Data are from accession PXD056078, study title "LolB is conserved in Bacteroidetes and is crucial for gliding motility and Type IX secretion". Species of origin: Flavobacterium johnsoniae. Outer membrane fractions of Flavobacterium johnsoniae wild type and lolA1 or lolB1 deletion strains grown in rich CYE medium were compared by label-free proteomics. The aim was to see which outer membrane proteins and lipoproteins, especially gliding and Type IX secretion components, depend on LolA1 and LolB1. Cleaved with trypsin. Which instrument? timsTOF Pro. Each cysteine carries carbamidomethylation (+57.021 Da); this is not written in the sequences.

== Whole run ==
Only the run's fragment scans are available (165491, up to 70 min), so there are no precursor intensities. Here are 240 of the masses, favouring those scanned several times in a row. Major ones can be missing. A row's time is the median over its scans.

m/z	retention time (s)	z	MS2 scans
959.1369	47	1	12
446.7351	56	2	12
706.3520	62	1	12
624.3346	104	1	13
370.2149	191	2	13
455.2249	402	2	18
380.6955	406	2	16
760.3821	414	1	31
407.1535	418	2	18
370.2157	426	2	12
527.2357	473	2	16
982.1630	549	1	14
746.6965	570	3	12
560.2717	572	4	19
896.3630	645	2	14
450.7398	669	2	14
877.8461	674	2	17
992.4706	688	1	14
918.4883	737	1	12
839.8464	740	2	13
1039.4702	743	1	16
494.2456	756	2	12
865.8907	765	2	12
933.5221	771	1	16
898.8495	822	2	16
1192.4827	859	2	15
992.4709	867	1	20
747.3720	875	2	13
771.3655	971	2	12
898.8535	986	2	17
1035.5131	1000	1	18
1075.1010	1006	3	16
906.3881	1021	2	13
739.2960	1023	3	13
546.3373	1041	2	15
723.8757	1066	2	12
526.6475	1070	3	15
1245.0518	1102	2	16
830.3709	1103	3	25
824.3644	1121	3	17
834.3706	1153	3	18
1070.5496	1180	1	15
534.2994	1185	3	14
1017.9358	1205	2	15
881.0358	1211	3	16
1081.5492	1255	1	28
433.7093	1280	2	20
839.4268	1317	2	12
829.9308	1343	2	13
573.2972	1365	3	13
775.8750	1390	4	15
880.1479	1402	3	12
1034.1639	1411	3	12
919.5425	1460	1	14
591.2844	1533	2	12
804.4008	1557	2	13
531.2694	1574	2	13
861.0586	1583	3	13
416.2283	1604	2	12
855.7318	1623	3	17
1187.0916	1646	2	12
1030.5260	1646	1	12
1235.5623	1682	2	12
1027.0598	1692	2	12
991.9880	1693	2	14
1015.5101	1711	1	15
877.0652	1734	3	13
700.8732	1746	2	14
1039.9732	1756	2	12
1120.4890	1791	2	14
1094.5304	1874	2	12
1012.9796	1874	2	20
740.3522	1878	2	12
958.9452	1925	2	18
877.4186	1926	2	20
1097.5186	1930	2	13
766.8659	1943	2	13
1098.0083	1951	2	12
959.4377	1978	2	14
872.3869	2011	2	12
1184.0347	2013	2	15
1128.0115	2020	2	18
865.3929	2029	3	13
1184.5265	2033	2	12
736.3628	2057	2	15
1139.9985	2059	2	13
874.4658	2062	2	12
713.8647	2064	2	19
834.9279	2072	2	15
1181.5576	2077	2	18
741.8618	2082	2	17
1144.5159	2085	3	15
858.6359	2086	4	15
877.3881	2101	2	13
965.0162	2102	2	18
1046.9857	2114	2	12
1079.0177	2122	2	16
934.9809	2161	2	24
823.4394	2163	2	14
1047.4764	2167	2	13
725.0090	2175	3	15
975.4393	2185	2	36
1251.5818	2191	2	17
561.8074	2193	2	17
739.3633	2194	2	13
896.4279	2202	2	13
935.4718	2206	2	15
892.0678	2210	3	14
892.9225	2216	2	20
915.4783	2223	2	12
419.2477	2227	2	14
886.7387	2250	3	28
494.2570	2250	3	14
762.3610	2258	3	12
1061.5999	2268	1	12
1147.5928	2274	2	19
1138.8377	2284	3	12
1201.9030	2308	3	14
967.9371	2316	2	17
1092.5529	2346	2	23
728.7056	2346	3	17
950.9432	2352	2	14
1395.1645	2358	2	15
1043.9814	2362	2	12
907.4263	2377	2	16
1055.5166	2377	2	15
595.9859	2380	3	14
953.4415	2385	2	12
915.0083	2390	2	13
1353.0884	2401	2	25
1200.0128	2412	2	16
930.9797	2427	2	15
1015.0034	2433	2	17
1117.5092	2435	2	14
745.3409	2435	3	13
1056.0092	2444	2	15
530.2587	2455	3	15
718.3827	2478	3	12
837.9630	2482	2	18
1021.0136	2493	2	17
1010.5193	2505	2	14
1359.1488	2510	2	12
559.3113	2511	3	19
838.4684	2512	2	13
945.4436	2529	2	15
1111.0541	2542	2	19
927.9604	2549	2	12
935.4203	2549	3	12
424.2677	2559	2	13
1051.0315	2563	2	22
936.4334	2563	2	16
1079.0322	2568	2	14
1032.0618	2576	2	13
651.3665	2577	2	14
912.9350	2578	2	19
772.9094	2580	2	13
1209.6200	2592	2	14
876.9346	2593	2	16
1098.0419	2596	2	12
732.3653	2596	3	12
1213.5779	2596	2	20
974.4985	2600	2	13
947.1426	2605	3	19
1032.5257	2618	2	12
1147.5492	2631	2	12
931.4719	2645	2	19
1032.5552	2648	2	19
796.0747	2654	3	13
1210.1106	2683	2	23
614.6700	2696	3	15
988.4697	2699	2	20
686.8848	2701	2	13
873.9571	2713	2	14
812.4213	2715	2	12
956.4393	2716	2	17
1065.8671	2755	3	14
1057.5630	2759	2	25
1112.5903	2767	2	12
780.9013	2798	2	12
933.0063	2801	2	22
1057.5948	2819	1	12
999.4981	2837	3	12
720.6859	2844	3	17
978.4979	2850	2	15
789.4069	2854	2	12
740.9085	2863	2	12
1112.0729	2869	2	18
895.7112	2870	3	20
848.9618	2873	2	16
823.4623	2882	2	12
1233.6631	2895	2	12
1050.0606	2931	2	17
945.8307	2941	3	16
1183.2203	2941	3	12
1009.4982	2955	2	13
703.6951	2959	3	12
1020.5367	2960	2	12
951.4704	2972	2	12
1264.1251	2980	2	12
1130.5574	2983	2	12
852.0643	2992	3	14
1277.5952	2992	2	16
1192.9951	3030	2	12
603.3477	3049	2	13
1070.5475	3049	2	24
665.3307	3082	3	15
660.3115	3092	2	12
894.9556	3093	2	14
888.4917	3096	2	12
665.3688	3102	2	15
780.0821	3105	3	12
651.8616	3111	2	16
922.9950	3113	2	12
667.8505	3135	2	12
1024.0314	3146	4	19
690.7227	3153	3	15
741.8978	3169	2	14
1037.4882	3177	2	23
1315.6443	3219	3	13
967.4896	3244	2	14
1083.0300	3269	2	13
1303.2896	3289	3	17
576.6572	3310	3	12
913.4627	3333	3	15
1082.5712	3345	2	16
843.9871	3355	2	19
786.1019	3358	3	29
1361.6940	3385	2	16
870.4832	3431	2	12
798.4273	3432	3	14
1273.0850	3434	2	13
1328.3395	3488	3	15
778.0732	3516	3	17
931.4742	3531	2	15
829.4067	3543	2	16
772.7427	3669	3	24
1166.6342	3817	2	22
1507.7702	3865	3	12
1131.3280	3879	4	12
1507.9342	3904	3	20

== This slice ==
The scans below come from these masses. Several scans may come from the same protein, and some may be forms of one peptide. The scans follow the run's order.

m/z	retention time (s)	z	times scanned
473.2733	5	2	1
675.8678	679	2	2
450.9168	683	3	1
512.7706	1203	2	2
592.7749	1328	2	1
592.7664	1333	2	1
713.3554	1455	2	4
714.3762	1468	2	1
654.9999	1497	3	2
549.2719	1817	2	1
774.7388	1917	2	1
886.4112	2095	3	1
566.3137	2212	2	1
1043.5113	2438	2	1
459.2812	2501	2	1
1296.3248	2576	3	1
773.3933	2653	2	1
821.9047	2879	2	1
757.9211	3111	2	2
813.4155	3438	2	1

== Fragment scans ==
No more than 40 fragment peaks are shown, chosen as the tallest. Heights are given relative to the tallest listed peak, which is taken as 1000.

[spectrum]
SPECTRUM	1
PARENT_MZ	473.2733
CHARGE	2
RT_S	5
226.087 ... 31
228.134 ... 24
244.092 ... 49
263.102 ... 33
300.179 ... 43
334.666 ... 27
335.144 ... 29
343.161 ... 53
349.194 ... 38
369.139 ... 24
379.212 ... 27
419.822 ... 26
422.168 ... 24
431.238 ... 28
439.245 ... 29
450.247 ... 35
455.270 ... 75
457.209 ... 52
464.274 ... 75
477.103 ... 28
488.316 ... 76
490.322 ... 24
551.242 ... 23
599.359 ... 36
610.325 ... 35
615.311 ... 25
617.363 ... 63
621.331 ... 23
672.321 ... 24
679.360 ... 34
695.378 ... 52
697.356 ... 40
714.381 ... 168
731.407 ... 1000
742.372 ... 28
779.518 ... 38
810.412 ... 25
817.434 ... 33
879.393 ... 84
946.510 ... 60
Fragment matches:
y(4): 488.316
y(5) +E: 617.363
y(6) +N: 731.407
y(5)-H2O: 599.359
y(5)-H2O 2+: 300.179
y(6)-NH3: 714.381
precursor-H2O 2+: 464.274
internal IN: 228.134
internal NE: 244.092
internal NEV: 343.161
Possible peptides:
1) TINEVNKK, probability 0.90

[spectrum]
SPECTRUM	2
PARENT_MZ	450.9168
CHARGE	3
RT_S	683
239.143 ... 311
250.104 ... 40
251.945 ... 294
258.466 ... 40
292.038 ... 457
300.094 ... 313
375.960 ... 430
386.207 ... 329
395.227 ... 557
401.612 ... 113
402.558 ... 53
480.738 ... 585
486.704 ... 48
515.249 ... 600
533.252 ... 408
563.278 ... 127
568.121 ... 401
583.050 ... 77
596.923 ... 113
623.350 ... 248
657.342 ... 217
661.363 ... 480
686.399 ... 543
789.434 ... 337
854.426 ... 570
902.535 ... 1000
Fragment matches:
y(4): 533.252
y(5) +K: 661.363
y(6) +K: 789.434
y(6) 2+: 395.227
y(7) +I: 902.535
y(3)-H2O: 386.207
y(4)-H2O: 515.249
Possible peptides:
1) YVADIKKEEQK, probability 0.90

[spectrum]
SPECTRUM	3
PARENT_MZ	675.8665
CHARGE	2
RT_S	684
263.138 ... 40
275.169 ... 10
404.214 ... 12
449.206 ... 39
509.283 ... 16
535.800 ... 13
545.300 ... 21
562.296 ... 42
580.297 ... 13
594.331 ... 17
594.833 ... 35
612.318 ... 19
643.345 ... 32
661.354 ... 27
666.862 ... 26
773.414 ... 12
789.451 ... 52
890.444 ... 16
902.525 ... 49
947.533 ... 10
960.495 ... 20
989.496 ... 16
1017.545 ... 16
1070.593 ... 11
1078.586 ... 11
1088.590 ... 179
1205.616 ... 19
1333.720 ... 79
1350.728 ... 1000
Same neutral mass as scan 2, in a different charge state and at about the same time. The peaks in common include scan 2's y(5), y(6) and y(7).
Fragment matches:
y(2) +QK: 275.169
y(3) +E: 404.214
y(5) +KE: 661.354
y(6) +K: 789.451
y(7) +I: 902.525
y(8) +D: 1017.545
y(8) 2+: 509.283
y(9) +A: 1088.590
y(10) 2+ +V: 594.331
b(2) +YV: 263.138
b(4) +AD: 449.206
b(5) +I: 562.296
b(8) +KKE: 947.533
y(5)-H2O: 643.345
y(9)-H2O: 1070.593
y(9)-H2O 2+: 535.800
precursor-H2O 2+: 666.862
precursor: 1350.728
Possible peptides:
1) YVADIKKEEQK, probability 0.99

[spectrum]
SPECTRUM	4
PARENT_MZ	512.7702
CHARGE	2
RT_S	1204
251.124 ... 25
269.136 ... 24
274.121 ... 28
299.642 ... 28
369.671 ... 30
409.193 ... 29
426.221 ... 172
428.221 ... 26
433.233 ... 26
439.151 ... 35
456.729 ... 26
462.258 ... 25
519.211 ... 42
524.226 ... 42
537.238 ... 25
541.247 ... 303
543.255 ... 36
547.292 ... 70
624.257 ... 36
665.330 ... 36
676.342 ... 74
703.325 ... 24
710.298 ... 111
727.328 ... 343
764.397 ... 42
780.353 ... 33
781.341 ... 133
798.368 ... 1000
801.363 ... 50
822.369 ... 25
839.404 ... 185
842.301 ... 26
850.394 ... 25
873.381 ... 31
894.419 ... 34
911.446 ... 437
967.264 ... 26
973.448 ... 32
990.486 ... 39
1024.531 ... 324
Fragment matches:
y(3) +HNR: 426.221
y(4) +D: 541.247
y(5) +W: 727.328
y(6) +A: 798.368
y(7) +I: 911.446
y(3)-NH3: 409.193
y(4)-NH3: 524.226
y(5)-NH3: 710.298
y(6)-H2O: 780.353
y(6)-NH3: 781.341
y(7)-NH3: 894.419
precursor: 1024.531
Possible peptides:
1) IIAWDHNR, probability 0.99

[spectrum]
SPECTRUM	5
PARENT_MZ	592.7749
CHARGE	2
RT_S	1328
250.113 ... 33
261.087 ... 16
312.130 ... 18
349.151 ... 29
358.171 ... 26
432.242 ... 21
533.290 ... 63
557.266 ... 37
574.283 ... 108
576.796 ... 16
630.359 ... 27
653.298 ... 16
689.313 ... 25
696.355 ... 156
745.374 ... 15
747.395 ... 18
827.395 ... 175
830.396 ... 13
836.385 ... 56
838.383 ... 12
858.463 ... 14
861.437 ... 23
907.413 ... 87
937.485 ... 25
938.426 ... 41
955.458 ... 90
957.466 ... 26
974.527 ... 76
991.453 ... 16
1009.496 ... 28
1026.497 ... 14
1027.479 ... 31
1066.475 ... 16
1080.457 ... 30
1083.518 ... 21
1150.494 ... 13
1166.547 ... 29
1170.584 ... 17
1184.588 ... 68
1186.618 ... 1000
Fragment matches:
y(5): 574.283
y(6) +D: 689.313
y(7) +F: 836.385
y(8) +A: 907.413
b(3) +NYA: 349.151
y(5)-NH3: 557.266
b(2)-NH3: 261.087
Possible peptides:
1) NYAFDPSENK, probability 0.90

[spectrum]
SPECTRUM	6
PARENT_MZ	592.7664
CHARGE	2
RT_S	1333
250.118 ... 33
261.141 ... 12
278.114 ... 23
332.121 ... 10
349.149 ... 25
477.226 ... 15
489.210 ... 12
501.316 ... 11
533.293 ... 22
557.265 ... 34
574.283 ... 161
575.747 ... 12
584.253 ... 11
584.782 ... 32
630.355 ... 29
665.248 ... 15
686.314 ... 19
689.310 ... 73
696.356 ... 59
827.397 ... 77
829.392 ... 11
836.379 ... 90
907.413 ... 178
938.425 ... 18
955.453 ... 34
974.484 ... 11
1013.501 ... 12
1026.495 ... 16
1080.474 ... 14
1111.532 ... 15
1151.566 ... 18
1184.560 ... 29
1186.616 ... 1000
Same precursor as scan 5 and at about the same time. The peaks in common include scan 5's b(3), y(5), y(6), y(7) and y(8).
Fragment matches:
y(4): 477.226
y(5) +P: 574.283
y(6) +D: 689.310
y(7) +F: 836.379
y(8) +A: 907.413
b(2) +NY: 278.114
b(3) +A: 349.149
b(3)-NH3: 332.121
a(2): 250.118
precursor-NH3 2+: 584.253
Possible peptides:
1) NYAFDPSENK, probability 0.99

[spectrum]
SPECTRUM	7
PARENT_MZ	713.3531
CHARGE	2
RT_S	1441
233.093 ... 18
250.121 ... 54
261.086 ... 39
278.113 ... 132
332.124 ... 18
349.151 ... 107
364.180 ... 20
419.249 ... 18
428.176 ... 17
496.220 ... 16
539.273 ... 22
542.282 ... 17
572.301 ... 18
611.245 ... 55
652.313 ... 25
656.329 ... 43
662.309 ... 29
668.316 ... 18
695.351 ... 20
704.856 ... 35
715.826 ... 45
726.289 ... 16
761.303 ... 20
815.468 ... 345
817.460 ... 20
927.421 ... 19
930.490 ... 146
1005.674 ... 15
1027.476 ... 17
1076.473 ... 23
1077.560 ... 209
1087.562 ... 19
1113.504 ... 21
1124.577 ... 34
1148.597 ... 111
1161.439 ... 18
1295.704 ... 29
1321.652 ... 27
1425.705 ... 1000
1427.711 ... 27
Relative to scan 5, this peptide measures about 241.16 Da heavier. Recurring here: that scan's b(3). Shifted by that mass: that scan's y(6) to 930.490 (y(8) here), y(7) to 1077.560 (y(9) here).
Fragment matches:
y(7): 815.468
y(8) +D: 930.490
y(9) +F: 1077.560
y(10) +A: 1148.597
y(11) 2+ +Y: 656.329
b(2) +NY: 278.113
b(3) +A: 349.151
b(4) +F: 496.220
b(5) +D: 611.245
b(2)-NH3: 261.086
b(3)-NH3: 332.124
a(2): 250.121
precursor: 1425.705
internal PSEN: 428.176
Possible peptides:
1) NYAFDPSENKIK, probability 0.90

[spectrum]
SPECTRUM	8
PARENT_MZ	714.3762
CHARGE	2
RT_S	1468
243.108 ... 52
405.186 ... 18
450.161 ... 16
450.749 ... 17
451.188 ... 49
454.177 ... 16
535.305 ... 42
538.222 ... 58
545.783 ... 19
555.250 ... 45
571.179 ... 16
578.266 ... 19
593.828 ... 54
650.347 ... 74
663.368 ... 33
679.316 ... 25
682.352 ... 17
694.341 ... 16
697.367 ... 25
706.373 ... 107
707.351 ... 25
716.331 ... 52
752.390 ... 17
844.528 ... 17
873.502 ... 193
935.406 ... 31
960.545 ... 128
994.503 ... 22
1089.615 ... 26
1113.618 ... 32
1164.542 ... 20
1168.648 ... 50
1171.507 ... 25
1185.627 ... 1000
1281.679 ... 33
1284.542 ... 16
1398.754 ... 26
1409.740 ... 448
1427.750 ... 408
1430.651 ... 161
Fragment matches:
y(5): 535.305
y(6) +Q: 663.368
y(8) +PI: 873.502
y(9) +S: 960.545
y(11) +PQ: 1185.627
y(12) 2+ +N: 650.347
b(2) +QN: 243.108
b(5) +PQS: 555.250
b(9): 994.503
y(12)-H2O: 1281.679
b(4)-NH3: 451.188
b(5)-NH3: 538.222
precursor: 1427.750
Possible peptides:
1) QNPQSPIQTSLSK, probability 0.99

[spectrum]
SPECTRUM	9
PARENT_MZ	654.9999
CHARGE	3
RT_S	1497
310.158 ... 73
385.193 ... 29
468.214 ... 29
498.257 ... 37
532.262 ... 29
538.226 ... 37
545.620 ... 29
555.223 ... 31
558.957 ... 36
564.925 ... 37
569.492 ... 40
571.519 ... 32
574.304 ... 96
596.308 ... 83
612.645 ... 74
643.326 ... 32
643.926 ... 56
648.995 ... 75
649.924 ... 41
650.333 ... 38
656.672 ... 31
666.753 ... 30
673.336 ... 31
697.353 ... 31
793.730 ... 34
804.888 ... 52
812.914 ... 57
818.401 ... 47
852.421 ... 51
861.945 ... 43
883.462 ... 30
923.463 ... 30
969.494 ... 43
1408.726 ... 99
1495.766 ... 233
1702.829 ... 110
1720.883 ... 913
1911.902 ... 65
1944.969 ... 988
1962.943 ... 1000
Relative to scan 8, the neutral mass is about 535.24 Da heavier. Shifted by that mass: scan 8's y(8) to 1408.726 (y(12) here), y(9) to 1495.766 (y(13) here), y(11) to 1720.883 (y(15) here).
Fragment matches:
y(6) 2+: 385.193
y(8) +SL: 969.494
y(12): 1408.726
y(13) +S: 1495.766
y(15) +PQ: 1720.883
b(4): 468.214
y(15)-NH3 2+: 852.421
b(5)-NH3: 538.226
b(15)-H2O 2+: 818.401
precursor-H2O 3+: 648.995
Possible peptides:
1) QNPQSPIQTSLSKEDYK, probability 0.90

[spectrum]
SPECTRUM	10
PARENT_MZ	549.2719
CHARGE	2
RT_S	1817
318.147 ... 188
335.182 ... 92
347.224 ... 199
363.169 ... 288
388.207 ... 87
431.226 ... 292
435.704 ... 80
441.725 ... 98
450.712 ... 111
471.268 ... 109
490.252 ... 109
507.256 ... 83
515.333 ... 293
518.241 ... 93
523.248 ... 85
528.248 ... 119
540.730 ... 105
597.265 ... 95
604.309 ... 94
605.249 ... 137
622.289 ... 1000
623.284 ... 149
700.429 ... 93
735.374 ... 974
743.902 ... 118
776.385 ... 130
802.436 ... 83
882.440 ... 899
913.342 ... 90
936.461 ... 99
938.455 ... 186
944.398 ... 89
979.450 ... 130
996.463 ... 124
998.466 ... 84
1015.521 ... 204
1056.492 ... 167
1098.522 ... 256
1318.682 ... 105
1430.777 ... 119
Fragment matches:
y(3) +SLK: 347.224
y(4) +C: 507.256
y(5) +D: 622.289
y(6) +I: 735.374
y(7) +F: 882.440
y(7) 2+: 441.725
y(8) +N: 996.463
b(3) +TNF: 363.169
y(5)-NH3: 605.249
y(8)-NH3: 979.450
Possible peptides:
1) TNFIDCSLK, probability 0.65
2) TNFIDCSIK, probability 0.30
The sequence fits with Ile and with Leu.

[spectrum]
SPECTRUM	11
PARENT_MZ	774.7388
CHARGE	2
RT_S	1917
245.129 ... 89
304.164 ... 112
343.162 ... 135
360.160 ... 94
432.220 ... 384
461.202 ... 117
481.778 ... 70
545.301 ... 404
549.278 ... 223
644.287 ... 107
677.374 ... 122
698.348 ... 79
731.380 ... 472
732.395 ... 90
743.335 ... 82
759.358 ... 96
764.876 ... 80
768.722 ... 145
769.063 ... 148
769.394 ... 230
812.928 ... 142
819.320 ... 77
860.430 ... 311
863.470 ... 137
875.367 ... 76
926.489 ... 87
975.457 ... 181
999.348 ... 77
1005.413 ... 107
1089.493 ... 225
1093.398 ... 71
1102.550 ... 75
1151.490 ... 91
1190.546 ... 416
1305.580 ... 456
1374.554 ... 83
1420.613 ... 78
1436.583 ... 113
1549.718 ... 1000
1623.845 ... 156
Fragment matches: no ion series assigned
Possible peptides: unknown
Part of the spectrum fits: IMDTNDEWIQER (2+, m/z 775.35): y(2) 304.164, b(3) 360.160, y(3) 432.220, y(4) 545.301, y(5) 731.380, b(7) 819.320, y(6) 860.430, y(7) 975.457, y(8) 1089.493, y(9) 1190.546

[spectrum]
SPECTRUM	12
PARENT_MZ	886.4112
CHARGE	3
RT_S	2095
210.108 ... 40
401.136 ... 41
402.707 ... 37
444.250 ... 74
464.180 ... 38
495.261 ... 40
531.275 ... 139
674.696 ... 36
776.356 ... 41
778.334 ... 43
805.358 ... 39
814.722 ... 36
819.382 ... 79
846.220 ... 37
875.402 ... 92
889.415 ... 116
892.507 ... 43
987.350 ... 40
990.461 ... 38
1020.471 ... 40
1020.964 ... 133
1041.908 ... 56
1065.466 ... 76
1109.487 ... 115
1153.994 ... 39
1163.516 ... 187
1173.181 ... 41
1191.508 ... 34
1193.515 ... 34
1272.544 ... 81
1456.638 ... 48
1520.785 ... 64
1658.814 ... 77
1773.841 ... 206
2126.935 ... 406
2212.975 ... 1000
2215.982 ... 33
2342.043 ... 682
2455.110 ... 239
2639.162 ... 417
Fragment matches:
y(7) 2+: 402.707
y(16) 2+: 889.415
y(18) 2+ +DF: 1020.471
y(19) +S: 2126.935
y(21) +QS: 2342.043
y(22) +I: 2455.110
b(4): 444.250
b(5) +S: 531.275
Possible peptides:
1) TTIQSSDFSSGSYSYIEEGDKDLK, probability 0.90

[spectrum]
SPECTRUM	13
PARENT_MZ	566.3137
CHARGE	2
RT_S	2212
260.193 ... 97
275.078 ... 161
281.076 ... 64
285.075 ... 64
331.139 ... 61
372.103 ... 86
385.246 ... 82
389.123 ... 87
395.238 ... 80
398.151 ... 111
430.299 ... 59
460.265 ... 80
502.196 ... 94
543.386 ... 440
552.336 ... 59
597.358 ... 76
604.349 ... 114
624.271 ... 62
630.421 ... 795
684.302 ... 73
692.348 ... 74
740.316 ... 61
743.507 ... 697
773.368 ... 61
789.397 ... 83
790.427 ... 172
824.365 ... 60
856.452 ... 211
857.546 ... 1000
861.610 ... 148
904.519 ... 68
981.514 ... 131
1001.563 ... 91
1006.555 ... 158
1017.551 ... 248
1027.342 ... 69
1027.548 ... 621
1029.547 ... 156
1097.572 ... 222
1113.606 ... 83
Fragment matches:
y(2) +LK: 260.193
y(4) +AV: 430.299
y(5) +L: 543.386
y(6) +S: 630.421
y(7) +L: 743.507
y(8) +N: 857.546
b(2) +NC: 275.078
b(3) +N: 389.123
b(7): 773.368
b(3)-NH3: 372.103
b(6)-H2O: 684.302
internal LSLA: 385.246
Possible peptides:
1) NCNLSLAVLK, probability 0.99

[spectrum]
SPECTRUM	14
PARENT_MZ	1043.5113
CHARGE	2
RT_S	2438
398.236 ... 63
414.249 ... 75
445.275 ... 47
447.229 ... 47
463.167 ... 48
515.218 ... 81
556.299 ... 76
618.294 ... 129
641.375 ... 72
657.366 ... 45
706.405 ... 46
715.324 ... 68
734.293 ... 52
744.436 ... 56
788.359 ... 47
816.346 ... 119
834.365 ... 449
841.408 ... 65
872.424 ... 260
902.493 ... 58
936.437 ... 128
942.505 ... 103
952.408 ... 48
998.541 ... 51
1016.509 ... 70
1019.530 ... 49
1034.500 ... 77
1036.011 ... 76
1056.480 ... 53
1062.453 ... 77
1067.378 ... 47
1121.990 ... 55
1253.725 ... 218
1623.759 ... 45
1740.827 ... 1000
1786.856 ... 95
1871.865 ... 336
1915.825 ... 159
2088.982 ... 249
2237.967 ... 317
Fragment matches:
y(4): 445.275
y(10): 1019.530
y(13) 2+ +YSC: 715.324
y(16) +PLT: 1740.827
y(17) +M: 1871.865
y(17) 2+: 936.437
b(5): 556.299
b(6) +T: 657.366
b(15)-H2O: 1623.759
precursor-H2O 2+: 1034.500
Possible peptides:
1) TLMPLTYSCDTVGTTGLQK, probability 0.90

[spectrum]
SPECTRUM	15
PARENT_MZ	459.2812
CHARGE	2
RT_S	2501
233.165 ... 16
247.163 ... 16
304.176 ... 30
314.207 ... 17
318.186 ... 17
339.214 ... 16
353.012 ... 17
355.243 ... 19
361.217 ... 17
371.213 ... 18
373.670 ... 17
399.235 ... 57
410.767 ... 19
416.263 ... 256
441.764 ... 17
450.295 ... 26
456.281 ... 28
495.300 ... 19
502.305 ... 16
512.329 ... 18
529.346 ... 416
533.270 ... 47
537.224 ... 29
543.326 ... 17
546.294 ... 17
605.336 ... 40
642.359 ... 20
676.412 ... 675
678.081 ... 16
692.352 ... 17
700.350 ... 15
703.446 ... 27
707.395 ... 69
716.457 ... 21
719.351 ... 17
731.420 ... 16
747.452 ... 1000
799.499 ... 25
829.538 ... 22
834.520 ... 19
Fragment matches:
y(3) +LQR: 416.263
y(4) +L: 529.346
y(5) +F: 676.412
y(6) +A: 747.452
b(5): 502.305
y(3)-NH3: 399.235
b(4)-H2O: 371.213
Possible peptides:
1) GIAFLLQR, probability 0.99

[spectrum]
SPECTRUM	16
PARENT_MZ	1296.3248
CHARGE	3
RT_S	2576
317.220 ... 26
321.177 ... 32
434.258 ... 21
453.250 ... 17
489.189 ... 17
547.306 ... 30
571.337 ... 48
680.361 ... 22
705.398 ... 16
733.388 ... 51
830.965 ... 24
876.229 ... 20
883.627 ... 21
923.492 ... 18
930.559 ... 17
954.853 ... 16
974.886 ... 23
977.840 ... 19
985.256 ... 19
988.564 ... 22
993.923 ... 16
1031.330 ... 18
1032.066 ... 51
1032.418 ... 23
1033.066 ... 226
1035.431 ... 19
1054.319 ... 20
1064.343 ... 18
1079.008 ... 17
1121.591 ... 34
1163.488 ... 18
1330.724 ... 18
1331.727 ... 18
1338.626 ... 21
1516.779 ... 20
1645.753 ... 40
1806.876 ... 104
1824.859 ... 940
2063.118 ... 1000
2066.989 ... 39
Fragment matches: no ion series assigned
Possible peptides: unidentified

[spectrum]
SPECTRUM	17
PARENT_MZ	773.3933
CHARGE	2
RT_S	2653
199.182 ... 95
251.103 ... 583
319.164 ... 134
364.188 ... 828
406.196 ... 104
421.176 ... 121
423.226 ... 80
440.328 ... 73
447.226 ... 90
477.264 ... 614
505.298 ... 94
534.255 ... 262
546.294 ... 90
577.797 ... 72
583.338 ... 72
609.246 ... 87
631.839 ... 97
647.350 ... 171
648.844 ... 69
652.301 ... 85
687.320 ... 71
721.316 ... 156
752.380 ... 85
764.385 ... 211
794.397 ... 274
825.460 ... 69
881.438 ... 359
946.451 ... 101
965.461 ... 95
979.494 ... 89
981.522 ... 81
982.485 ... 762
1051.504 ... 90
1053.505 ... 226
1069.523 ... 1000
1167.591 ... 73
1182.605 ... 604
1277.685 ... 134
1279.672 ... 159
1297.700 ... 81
Fragment matches:
y(3) +DGK: 319.164
y(5) +NT: 534.255
y(7) +FL: 794.397
y(8) +S: 881.438
y(9) +T: 982.485
y(10) +S: 1069.523
y(11) +L: 1182.605
b(2) +SY: 251.103
b(3) +L: 364.188
b(4) +L: 477.264
b(7) +STS: 752.380
y(9)-NH3: 965.461
y(10)-H2O: 1051.504
y(12)-H2O: 1277.685
b(5)-H2O: 546.294
b(6)-H2O: 647.350
precursor-H2O 2+: 764.385
Possible peptides:
1) SYLLSTSFLNTDGK, probability 0.99

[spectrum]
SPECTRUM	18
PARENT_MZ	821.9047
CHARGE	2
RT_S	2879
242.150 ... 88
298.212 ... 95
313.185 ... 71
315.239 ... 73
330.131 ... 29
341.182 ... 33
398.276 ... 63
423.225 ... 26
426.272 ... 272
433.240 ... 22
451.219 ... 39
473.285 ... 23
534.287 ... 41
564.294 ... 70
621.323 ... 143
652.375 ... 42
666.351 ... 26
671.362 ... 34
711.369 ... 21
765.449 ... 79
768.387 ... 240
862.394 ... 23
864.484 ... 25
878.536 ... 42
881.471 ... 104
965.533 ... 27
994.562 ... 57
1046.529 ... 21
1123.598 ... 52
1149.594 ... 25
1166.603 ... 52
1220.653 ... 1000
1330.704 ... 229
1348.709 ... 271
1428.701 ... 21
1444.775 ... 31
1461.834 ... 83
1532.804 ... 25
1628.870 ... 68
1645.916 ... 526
Fragment matches:
y(8): 864.484
y(9) +T: 965.533
y(11) +SN: 1166.603
y(13) +DF: 1428.701
b(3) +DVD: 330.131
Possible peptides:
1) DVDFSNTDLSLAAFK, probability 0.90

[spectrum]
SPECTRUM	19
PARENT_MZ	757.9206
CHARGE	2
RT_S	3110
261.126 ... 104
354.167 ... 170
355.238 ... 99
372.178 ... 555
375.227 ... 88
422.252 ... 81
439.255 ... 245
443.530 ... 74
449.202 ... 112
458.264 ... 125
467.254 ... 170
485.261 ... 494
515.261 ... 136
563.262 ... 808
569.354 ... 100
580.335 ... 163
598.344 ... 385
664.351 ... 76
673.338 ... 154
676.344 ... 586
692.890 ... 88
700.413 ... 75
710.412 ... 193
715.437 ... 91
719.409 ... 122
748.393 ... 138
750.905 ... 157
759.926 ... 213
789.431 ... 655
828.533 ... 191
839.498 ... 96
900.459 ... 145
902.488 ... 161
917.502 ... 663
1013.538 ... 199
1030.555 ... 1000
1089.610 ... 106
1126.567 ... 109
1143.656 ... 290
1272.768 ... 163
Fragment matches:
y(4): 563.262
y(5) +I: 676.344
y(6) +L: 789.431
y(7) +Q: 917.502
y(9) +IL: 1143.656
b(3) +EIE: 372.178
b(4) +I: 485.261
b(5) +L: 598.344
b(7) +QL: 839.498
y(7)-NH3: 900.459
y(8)-NH3: 1013.538
b(3)-H2O: 354.167
b(4)-H2O: 467.254
b(5)-H2O: 580.335
Possible peptides:
1) EIEILQLICQQK, probability 0.99

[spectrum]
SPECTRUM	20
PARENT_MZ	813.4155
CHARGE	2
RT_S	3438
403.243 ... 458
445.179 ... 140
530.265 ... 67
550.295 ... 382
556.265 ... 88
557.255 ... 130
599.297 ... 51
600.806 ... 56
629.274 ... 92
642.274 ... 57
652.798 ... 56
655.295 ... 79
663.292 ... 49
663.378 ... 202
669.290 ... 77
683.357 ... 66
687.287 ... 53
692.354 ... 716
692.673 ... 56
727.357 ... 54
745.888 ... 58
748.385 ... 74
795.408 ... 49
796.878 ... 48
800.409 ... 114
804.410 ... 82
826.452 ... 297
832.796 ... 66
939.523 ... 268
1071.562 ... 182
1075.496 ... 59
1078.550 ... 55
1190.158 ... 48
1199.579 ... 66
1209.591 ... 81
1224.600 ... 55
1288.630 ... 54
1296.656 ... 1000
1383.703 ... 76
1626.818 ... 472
Fragment matches:
y(4): 550.295
y(5) +L: 663.378
y(6) +Y: 826.452
y(7) +L: 939.523
y(10) +PEM: 1296.656
y(11) +S: 1383.703
y(11) 2+: 692.354
b(5): 556.265
y(11)-H2O 2+: 683.357
b(6)-H2O: 669.290
precursor-H2O 2+: 804.410
Possible peptides:
1) LESPEMLYLFLDR, probability 0.99

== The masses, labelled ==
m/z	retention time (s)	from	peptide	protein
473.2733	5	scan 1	TINEVNKK	Two component transcriptional regulator, LuxR family (A5FNZ8)
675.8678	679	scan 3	YVADIKKEEQK	DUF4369 domain-containing protein (A0A1M5KXE3)
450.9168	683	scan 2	YVADIKKEEQK	DUF4369 domain-containing protein (A0A1M5KXE3)
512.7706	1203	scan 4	IIAWDHNR	Glucosylceramidase (A0A1M5GE51)
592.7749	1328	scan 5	NYAFDPSENK	Pentapeptide repeat protein (A5FNJ8)
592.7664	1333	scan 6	NYAFDPSENK	Pentapeptide repeat protein (A5FNJ8)
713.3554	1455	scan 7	NYAFDPSENKIK	Pentapeptide repeat protein (A5FNJ8)
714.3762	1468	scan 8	QNPQSPIQTSLSK	Pyrimidine operon attenuation protein / uracil phosphoribosyltransferase (A0A1M5KED1)
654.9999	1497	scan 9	QNPQSPIQTSLSKEDYK	Pyrimidine operon attenuation protein / uracil phosphoribosyltransferase (A0A1M5KED1)
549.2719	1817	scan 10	TNFIDCSLK (I or L uncertain)	Pentapeptide repeat protein (A5FNJ8)
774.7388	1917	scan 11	unassigned	-
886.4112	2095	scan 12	TTIQSSDFSSGSYSYIEEGDKDLK	Glucosylceramidase (A0A1M5GE51)
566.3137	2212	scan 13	NCNLSLAVLK	Pentapeptide repeat protein (A5FNJ8)
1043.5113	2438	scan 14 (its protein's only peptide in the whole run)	TLMPLTYSCDTVGTTGLQK	Peptidoglycan-binding domain 1 protein (A5FF42) (rests on one peptide)
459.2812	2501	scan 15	GIAFLLQR	Two component transcriptional regulator, LuxR family (A5FNZ8)
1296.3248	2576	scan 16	unassigned	-
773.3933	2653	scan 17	SYLLSTSFLNTDGK	Glucosylceramidase (A0A1M5GE51)
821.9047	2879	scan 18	DVDFSNTDLSLAAFK	Pentapeptide repeat protein (A5FNJ8)
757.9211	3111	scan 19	EIEILQLICQQK	Two component transcriptional regulator, LuxR family (A5FNZ8)
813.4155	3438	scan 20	LESPEMLYLFLDR	DUF4369 domain-containing protein (A0A1M5KXE3)

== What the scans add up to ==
- Scans 1, 15 and 19: 3 peptides of Two component transcriptional regulator, LuxR family (Fjoh_0036, A5FNZ8). These scans cover residues 19-26, 119-126 and 161-172 of its 221 residues.
- Scans 2, 3 and 20: 2 peptides of DUF4369 domain-containing protein (SAMN05444388_103247, A0A1M5KXE3). These scans cover residues 70-82 and 228-238 of its 254 residues.
- Scans 4, 12 and 17: 3 peptides of Glucosylceramidase (SAMN05444388_101372, A0A1M5GE51). These scans cover residues 127-150, 274-281 and 436-449 of its 487 residues.
- Scans 5, 6, 7, 10, 13 and 18: 5 peptides of Pentapeptide repeat protein (Fjoh_0182, A5FNJ8). These scans cover residues 53-62, 111-134 and 158-169 of its 190 residues.
- Scans 8 and 9: 2 peptides of Pyrimidine operon attenuation protein / uracil phosphoribosyltransferase (SAMN05444388_10330, A0A1M5KED1). These scans cover residues 71-87 of its 166 residues.